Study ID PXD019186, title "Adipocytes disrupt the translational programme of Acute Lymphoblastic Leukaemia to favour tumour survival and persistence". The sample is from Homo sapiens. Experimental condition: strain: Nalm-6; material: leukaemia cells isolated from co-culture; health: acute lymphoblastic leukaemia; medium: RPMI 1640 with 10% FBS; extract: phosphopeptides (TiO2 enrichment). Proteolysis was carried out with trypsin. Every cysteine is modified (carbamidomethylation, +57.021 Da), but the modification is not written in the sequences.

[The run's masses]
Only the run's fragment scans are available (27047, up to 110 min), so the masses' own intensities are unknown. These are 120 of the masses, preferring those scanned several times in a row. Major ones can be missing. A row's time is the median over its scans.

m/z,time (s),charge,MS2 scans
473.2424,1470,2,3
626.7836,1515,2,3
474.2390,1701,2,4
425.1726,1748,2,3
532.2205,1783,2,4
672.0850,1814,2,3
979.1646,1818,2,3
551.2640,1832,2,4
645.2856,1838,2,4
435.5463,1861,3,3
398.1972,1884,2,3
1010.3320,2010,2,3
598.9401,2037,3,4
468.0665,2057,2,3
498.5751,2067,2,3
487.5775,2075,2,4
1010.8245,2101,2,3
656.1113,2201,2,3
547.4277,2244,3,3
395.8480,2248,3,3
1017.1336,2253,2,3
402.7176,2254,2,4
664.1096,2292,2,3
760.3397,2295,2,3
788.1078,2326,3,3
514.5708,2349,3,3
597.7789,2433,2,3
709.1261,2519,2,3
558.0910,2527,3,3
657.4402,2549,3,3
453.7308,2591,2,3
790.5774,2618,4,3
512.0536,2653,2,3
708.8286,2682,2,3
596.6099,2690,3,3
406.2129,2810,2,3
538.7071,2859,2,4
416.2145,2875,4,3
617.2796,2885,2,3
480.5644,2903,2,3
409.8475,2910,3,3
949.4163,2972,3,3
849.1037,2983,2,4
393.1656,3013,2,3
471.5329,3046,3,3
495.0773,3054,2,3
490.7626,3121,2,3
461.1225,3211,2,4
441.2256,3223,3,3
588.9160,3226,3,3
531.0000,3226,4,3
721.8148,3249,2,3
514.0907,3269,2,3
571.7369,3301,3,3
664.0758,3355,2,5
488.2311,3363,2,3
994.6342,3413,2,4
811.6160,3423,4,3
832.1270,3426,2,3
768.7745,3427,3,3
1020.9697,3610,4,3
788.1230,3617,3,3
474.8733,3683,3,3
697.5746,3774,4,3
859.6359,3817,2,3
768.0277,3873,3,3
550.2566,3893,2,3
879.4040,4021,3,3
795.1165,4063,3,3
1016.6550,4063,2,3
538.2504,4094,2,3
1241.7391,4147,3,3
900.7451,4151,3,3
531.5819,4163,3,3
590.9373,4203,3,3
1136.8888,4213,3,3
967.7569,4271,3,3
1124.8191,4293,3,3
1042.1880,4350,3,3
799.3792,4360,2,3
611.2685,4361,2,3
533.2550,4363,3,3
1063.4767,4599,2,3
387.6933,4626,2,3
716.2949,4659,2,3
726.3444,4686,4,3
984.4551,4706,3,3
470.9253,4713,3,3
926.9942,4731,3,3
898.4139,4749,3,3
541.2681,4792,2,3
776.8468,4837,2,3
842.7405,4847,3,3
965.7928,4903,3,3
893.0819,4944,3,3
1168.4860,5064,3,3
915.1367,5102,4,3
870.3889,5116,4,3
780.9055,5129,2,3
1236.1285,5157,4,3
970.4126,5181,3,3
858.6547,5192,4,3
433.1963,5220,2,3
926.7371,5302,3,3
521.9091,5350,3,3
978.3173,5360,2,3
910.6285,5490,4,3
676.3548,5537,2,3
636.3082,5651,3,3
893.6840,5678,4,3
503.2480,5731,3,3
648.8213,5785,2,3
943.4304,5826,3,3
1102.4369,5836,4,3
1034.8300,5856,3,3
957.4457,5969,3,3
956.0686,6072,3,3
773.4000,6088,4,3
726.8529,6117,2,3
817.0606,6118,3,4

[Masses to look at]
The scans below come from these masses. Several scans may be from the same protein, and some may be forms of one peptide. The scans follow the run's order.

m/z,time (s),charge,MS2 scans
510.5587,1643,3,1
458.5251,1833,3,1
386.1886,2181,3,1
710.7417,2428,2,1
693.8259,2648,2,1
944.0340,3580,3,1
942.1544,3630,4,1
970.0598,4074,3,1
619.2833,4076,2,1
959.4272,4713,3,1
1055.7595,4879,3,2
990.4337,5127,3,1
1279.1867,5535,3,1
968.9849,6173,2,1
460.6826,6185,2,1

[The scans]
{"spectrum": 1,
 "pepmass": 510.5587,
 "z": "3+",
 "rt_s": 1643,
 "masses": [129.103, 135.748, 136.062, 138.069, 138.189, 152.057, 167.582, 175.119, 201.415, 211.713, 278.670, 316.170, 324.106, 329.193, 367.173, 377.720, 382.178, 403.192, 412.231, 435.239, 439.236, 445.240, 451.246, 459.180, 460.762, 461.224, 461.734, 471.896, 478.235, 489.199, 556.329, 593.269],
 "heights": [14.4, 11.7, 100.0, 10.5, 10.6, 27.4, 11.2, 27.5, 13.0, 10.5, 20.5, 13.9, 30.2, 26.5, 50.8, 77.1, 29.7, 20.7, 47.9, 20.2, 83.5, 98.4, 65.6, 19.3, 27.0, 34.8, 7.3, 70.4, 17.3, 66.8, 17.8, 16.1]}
Hits:
1. RS(ph)PTSS(ph)PTPQRR - 0.85
2. RSPTS(ph)S(ph)PTPQRR - 0.10
The fragments leave the site open.
Marked peaks, taking the likeliest candidate: [(377.720, "y6(2+)"), (412.231, "y7-98(2+)"), (461.224, "y7(2+)"), (324.106, "b2"), (175.119, "y1"), (329.193, "y5(2+)"), (278.670, "y4(2+)"), (556.329, "y4")]

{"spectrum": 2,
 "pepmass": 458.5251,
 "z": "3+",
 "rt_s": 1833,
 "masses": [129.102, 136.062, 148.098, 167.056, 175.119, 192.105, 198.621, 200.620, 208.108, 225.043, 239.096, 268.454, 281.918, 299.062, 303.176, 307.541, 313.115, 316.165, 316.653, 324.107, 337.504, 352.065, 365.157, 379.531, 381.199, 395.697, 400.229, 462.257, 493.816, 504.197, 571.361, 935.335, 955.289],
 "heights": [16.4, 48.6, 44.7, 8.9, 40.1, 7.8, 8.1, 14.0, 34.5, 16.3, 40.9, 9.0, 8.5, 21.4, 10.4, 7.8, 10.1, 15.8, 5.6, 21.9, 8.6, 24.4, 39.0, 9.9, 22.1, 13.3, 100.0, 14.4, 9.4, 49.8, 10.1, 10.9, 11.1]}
Hits:
1. RS(ph)PTSS(ph)PTPQR - 0.40
2. RS(ph)PTSSPT(ph)PQR - 0.20
3. RS(ph)PTS(ph)SPTPQR - 0.10
4. RS(ph)PT(ph)SSPTPQR - 0.10
5. something else - 0.20
The fragments leave the site open.
Marked peaks, taking the likeliest candidate: [(400.229, "y3"), (504.197, "b4-18"), (175.119, "y1"), (324.107, "b2"), (200.620, "y3(2+)"), (303.176, "y2"), (192.105, "y3-17(2+)")]

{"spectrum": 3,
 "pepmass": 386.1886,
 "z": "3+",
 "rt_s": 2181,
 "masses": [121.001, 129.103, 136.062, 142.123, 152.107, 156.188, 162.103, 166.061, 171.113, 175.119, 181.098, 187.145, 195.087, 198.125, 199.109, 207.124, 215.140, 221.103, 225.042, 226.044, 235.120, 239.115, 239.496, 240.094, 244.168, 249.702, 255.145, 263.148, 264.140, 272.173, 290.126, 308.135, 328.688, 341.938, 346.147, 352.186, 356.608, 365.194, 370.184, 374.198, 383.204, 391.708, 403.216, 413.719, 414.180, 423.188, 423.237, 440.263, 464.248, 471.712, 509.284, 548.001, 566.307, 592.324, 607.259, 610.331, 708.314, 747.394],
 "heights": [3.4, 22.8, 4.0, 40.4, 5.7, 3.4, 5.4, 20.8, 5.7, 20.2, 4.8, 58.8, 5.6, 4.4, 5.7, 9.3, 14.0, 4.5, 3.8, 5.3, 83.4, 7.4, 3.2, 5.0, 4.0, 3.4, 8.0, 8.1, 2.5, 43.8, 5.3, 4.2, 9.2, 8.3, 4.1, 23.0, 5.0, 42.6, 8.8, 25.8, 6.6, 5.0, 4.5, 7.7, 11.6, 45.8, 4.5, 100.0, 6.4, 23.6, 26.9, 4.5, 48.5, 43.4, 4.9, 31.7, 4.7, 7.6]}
Hits:
1. ITPHTS(ph)PAPR - 0.98
Marked peaks: [(440.263, "y4"), (235.120, "int(PH)"), (187.145, "a2"), (423.188, "y7(2+)"), (272.173, "y2"), (610.331, "y6-98"), (509.284, "y5-98"), (374.198, "y7-98(2+)"), (471.712, "y8(2+)"), (175.119, "y1"), (215.140, "b2"), (414.180, "y7-18(2+)"), (207.124, "int(PH-28)"), (255.145, "y2-17"), (747.394, "y7-98"), (239.115, "int(HT)"), (171.113, "int(TP-28)"), (199.109, "int(TP)"), (607.259, "y5"), (181.098, "int(TP-18)"), (708.314, "y6"), (221.103, "int(HT-18)"), (423.237, "y4-17"), (346.147, "y6-17(2+)")]

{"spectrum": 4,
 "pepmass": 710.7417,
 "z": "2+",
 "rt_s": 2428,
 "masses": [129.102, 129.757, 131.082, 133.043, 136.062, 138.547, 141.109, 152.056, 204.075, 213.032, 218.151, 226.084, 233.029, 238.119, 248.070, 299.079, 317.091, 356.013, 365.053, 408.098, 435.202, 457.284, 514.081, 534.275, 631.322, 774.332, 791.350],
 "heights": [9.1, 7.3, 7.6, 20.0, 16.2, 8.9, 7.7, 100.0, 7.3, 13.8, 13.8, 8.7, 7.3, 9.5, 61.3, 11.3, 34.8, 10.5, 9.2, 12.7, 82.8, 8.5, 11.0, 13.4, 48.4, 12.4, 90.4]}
Hits:
1. SCS(ph)AS(ph)CVPHGAK - 0.80
2. S(ph)CSAS(ph)CVPHGAK - 0.05
The fragments leave the site open.
Marked peaks, taking the likeliest candidate: [(248.070, "b2"), (317.091, "b3-98"), (133.043, "imm(C(cam))"), (218.151, "y2"), (129.102, "y1-18")]

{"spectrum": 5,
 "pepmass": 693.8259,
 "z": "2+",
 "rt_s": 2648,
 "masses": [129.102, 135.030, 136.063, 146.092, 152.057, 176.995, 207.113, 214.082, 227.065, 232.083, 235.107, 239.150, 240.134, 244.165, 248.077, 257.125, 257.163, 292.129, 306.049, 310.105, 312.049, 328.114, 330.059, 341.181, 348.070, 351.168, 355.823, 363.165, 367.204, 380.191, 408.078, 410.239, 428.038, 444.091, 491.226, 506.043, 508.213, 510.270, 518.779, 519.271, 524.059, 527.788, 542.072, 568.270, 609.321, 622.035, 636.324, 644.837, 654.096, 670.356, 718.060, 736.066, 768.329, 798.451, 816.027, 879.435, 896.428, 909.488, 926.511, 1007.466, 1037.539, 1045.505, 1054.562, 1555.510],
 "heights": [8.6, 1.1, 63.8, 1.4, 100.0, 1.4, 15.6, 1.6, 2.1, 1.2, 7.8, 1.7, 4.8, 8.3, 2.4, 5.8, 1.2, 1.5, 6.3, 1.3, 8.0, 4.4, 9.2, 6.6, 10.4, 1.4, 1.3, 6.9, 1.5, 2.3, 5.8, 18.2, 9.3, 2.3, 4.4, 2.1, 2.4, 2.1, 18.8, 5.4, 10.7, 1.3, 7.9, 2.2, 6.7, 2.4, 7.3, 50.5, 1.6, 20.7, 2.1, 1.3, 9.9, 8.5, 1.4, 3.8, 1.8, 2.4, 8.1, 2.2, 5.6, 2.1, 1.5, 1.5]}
Hits:
1. AYQQKPYPS(ph)PK - 0.99
Marked peaks: [(644.837, "parent-98(2+)"), (670.356, "y6-98"), (410.239, "y4-98"), (207.113, "a2"), (768.329, "y6"), (129.102, "y1-18"), (798.451, "y7-98"), (244.165, "y2"), (926.511, "y8-98"), (235.107, "b2"), (363.165, "b3"), (609.321, "y10-98(2+)"), (491.226, "b4"), (879.435, "b7"), (508.213, "y4"), (1007.466, "y8-17"), (1045.505, "b9-98"), (896.428, "y7"), (1054.562, "y9-98"), (527.788, "y9-98(2+)")]

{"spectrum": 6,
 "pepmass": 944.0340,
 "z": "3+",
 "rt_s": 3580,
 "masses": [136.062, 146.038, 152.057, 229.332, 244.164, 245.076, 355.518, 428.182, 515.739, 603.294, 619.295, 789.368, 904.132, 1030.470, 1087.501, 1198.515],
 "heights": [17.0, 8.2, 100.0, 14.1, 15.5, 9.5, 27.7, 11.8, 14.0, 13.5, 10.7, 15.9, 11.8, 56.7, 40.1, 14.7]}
Hits:
1. AAPSSEGDS(ph)CDGVEATEGPGSADTEEPK - 0.20
2. AAPS(ph)SEGDSCDGVEATEGPGSADTEEPK - 0.20
3. AAPSS(ph)EGDSCDGVEATEGPGSADTEEPK - 0.20
4. something else - 0.40
The fragments leave the site open.
Marked peaks, taking the likeliest candidate: [(1030.470, "y10"), (1087.501, "y11"), (789.368, "y7"), (244.164, "y2"), (1198.515, "y12-18"), (515.739, "y10(2+)"), (603.294, "y5"), (428.182, "int(PGSAD)")]

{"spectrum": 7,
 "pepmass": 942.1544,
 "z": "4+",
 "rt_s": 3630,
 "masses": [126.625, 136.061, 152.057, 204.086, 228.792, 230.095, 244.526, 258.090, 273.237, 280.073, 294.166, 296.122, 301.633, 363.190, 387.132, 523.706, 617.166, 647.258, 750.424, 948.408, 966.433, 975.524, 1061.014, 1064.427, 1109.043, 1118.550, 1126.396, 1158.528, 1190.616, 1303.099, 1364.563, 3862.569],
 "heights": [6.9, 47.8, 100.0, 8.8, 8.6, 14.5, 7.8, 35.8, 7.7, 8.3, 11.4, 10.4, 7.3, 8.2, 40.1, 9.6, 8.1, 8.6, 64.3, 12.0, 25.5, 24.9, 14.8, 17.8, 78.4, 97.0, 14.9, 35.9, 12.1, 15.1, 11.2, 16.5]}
Hits:
1. RHS(ph)SVSDSQPCEPPSVGTEYS(ph)QGASPQPQHQLK - 0.15
2. RHS(ph)SVSDSQPCEPPS(ph)VGTEYSQGASPQPQHQLK - 0.15
3. RHS(ph)SVSDSQPCEPPSVGT(ph)EYSQGASPQPQHQLK - 0.10
4. RHSS(ph)VSDSQPCEPPSVGTEYS(ph)QGASPQPQHQLK - 0.10
5. something else - 0.50
The fragments leave the site open.
Marked peaks, taking the likeliest candidate: [(750.424, "y6"), (387.132, "int(PCE)"), (1158.528, "y21(2+)"), (966.433, "b9-98"), (975.524, "y8"), (1064.427, "b9"), (1303.099, "y23(2+)"), (1061.014, "y20-98(2+)"), (1190.616, "y11"), (294.166, "b2"), (523.706, "b9-18(2+)"), (647.258, "b5"), (363.190, "b3-98")]

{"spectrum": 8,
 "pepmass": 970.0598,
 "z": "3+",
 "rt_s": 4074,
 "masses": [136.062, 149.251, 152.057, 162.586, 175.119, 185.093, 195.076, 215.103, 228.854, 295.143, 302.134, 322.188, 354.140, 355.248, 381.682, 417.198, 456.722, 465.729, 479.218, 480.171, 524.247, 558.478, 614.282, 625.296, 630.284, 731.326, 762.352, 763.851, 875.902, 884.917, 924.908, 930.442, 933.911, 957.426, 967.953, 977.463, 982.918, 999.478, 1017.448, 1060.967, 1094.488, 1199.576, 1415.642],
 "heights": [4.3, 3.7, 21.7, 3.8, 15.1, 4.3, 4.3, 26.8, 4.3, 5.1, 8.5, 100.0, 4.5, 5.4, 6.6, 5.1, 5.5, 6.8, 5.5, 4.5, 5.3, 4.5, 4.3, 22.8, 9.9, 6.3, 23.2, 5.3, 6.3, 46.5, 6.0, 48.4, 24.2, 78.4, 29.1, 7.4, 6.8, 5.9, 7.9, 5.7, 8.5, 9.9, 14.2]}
Hits:
1. VDSSTNSSPS(ph)PQQSESLS(ph)PAHTSDFR - 0.35
2. VDSSTNSS(ph)PSPQQSESLS(ph)PAHTSDFR - 0.30
3. VDSSTNS(ph)SPSPQQSESLS(ph)PAHTSDFR - 0.10
4. VDSS(ph)TNSSPSPQQSESLS(ph)PAHTSDFR - 0.10
5. something else - 0.15
The fragments leave the site open.
Marked peaks, taking the likeliest candidate: [(322.188, "y2"), (930.442, "y8"), (884.917, "y16-98(2+)"), (215.103, "b2"), (933.911, "y16(2+)"), (762.352, "y6"), (625.296, "y5"), (175.119, "y1"), (1415.642, "y13-98"), (1199.576, "y11-98"), (302.134, "b3"), (465.729, "y8(2+)"), (381.682, "y6(2+)"), (924.908, "y16-18(2+)"), (999.478, "y9-98"), (456.722, "y8-18(2+)"), (524.247, "y4"), (417.198, "y7(2+)"), (185.093, "int(SP)")]

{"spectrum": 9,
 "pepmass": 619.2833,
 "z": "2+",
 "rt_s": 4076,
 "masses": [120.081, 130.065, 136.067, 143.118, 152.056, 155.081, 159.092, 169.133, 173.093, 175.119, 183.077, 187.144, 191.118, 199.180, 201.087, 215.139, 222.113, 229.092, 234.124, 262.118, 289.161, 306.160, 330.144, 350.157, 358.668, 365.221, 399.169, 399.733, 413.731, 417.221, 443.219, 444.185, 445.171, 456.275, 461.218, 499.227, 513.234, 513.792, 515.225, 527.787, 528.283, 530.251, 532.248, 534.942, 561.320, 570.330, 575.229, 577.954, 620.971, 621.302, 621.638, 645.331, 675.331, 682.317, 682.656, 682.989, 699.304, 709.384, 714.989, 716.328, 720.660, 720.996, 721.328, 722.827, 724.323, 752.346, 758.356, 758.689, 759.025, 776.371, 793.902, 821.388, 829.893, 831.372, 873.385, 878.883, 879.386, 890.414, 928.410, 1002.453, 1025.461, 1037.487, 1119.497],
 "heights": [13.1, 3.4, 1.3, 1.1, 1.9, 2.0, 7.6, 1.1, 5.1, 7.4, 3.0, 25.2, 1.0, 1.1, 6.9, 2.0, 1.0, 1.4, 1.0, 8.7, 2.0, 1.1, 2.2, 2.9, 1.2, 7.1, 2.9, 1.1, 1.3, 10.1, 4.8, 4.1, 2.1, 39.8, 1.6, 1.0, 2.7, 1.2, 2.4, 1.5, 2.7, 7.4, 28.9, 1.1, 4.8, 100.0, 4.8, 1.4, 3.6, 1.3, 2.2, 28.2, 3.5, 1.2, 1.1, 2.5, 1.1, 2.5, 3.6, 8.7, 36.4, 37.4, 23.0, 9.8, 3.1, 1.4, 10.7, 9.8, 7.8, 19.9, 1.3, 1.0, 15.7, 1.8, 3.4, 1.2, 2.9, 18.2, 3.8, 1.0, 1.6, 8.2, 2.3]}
Hits:
1. EAFNMIDQNR - 0.99
Marked peaks: [(532.248, "y4"), (645.331, "y5"), (776.371, "y6"), (890.414, "y7"), (120.081, "imm(F)"), (758.356, "y6-18"), (417.221, "y3"), (1037.487, "y8"), (175.119, "y1"), (201.087, "b2"), (173.093, "a2"), (575.229, "b5-18"), (444.185, "b4-18"), (873.385, "y7-17"), (183.077, "b2-18"), (515.225, "y4-17"), (330.144, "b3-18"), (445.171, "b4-17"), (289.161, "y2")]

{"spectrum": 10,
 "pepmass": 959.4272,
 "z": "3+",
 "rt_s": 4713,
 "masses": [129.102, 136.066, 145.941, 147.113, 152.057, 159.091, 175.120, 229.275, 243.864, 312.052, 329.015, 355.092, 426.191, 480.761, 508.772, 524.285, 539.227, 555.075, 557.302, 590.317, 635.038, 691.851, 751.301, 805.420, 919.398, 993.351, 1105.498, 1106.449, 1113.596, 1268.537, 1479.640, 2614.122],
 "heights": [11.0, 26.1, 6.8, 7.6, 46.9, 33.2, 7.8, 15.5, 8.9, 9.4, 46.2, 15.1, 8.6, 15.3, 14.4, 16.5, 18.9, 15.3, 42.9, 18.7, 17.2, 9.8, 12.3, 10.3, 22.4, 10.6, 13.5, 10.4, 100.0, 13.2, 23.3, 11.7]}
Hits:
1. DASQHPDPAWYQT(ph)WPGPGSKPSASTK - 0.90
Marked peaks: [(1113.596, "y12"), (557.302, "y12(2+)"), (159.091, "imm(W)"), (1479.640, "b13-98"), (919.398, "b9"), (539.227, "b5"), (590.317, "y6"), (524.285, "int(PGPGSK)"), (508.772, "y11(2+)"), (1268.537, "b11"), (751.301, "b7"), (129.102, "y1-18"), (691.851, "y14-98(2+)"), (147.113, "y1")]

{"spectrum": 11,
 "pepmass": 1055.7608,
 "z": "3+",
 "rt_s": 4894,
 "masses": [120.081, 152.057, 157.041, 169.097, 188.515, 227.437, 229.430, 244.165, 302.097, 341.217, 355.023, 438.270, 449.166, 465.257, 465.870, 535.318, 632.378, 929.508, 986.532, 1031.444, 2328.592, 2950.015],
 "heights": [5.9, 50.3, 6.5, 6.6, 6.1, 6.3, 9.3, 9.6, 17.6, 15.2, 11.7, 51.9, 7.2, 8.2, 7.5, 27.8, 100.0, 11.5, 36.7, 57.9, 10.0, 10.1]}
Hits: no peptide assigned

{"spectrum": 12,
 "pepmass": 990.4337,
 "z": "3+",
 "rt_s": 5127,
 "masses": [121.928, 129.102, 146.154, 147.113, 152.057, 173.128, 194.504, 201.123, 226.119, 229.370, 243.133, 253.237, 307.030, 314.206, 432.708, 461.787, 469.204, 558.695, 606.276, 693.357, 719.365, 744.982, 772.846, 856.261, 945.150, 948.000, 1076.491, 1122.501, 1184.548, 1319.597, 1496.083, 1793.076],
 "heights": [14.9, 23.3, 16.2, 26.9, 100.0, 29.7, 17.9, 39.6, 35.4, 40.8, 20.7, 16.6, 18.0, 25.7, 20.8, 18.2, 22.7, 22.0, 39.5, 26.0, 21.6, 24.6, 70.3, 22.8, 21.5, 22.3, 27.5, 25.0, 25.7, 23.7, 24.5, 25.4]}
Hits:
1. SLLES(ph)PGLTSGSDTPQQDNDQLNSEEK - 0.65
2. SLLESPGLTS(ph)GSDTPQQDNDQLNSEEK - 0.05
3. SLLESPGLTSGSDT(ph)PQQDNDQLNSEEK - 0.05
4. SLLESPGLTSGS(ph)DTPQQDNDQLNSEEK - 0.05
5. something else - 0.20
The fragments leave the site open.
Marked peaks, taking the likeliest candidate: [(772.846, "y13(2+)"), (201.123, "b2"), (606.276, "y5"), (173.128, "a2"), (1076.491, "y9"), (147.113, "y1"), (314.206, "b3"), (1122.501, "b11"), (129.102, "y1-18"), (469.204, "int(PQQD)"), (719.365, "y6")]

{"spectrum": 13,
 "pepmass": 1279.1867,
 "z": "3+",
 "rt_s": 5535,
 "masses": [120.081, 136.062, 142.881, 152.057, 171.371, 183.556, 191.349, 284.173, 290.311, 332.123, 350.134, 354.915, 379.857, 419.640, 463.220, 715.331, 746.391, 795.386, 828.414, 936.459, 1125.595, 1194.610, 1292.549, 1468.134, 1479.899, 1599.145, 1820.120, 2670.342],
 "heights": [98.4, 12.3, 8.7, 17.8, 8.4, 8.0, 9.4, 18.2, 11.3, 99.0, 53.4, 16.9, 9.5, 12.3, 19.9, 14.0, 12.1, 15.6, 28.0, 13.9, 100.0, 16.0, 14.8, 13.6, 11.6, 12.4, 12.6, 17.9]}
Hits:
1. DSFIENS(ph)S(ph)SNCTSGSSKPNSPSIS(ph)PSILSNTEHK - 0.30
2. DSFIENS(ph)SSNCTSGSSKPNS(ph)PS(ph)ISPSILSNTEHK - 0.05
3. DSFIENSS(ph)SNCTSGSSKPNS(ph)PS(ph)ISPSILSNTEHK - 0.05
4. something else - 0.60
The fragments leave the site open.
Marked peaks, taking the likeliest candidate: [(1125.595, "y10"), (332.123, "b3-18"), (120.081, "imm(F)"), (350.134, "b3"), (828.414, "y7"), (463.220, "b4"), (284.173, "y2"), (1194.610, "y11-98"), (795.386, "y14(2+)"), (715.331, "y6"), (746.391, "y14-98(2+)")]

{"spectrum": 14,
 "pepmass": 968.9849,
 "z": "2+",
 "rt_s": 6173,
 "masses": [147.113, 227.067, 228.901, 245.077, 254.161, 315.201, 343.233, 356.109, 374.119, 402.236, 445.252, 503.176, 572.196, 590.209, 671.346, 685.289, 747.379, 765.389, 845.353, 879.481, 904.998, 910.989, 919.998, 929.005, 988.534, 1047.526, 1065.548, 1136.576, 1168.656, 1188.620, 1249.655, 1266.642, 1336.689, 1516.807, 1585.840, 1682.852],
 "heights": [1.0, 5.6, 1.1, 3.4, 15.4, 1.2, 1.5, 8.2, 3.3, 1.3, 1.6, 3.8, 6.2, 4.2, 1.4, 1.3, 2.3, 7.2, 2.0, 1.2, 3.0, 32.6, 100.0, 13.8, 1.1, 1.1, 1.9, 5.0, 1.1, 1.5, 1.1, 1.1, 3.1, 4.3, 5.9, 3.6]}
Hits:
1. RPS(ph)SLQSLFGLPEAAGAR - 0.80
2. RPSS(ph)LQSLFGLPEAAGAR - 0.05
3. something else - 0.15
The fragments leave the site open.
Marked peaks, taking the likeliest candidate: [(919.998, "parent-98(2+)"), (254.161, "b2"), (1585.840, "y16-98"), (1516.807, "y15"), (445.252, "y5"), (1188.620, "y12"), (671.346, "y7"), (1266.642, "b11"), (988.534, "y10"), (1168.656, "b11-98")]

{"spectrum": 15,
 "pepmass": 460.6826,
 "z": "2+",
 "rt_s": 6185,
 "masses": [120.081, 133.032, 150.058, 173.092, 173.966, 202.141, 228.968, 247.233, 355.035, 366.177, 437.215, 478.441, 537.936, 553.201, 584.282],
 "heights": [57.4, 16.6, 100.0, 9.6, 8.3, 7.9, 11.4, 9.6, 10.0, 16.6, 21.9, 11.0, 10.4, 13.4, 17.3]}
Hits:
1. ATS(ph)NVFAM - 0.55
2. something else - 0.45
Marked peaks: [(150.058, "y1"), (120.081, "imm(F)"), (553.201, "b5"), (173.092, "b2")]

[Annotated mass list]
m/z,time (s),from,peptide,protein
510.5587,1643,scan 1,RS(ph)PTSS(ph)PTPQRR (site uncertain),DNM1
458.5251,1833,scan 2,RS(ph)PTSS(ph)PTPQR (only a guess),"DNM1, if the peptide is right"
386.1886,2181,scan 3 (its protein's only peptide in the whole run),ITPHTS(ph)PAPR,PAN3 (rests on one peptide)
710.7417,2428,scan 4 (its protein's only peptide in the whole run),SCS(ph)AS(ph)CVPHGAK (site uncertain),ABL1 (rests on one peptide)
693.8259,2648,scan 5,AYQQKPYPS(ph)PK,CUX1
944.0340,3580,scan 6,AAPSSEGDS(ph)CDGVEATEGPGSADTEEPK (only a guess),"CUX1, if the peptide is right"
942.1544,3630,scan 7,RHS(ph)SVSDSQPCEPPSVGTEYS(ph)QGASPQPQHQLK (only a guess),"CUX1, if the peptide is right"
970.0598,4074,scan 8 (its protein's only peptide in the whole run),VDSSTNSSPS(ph)PQQSESLS(ph)PAHTSDFR (site uncertain),BCL7B (rests on one peptide)
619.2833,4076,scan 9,EAFNMIDQNR,MYL9 (or a close relative)
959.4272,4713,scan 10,DASQHPDPAWYQT(ph)WPGPGSKPSASTK,SORBS3
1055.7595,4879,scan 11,unknown,-
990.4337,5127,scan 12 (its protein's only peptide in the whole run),SLLES(ph)PGLTSGSDTPQQDNDQLNSEEK (site uncertain),PRRX1 (rests on one peptide)
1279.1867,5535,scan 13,DSFIENS(ph)S(ph)SNCTSGSSKPNSPSIS(ph)PSILSNTEHK (only a guess),"ATXN2, if the peptide is right"
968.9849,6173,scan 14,RPS(ph)SLQSLFGLPEAAGAR (site uncertain),CUX1
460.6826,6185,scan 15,ATS(ph)NVFAM (uncertain),"MYL9 (or a close relative), if the peptide is right"

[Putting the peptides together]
- Scans 5 and 14: 2 peptides of Homeobox protein cut-like 1 (CUX1, P39880). These scans cover residues 1262-1272 and 1452-1469 of its 1505 residues. Scans 6 and 7 may belong here too.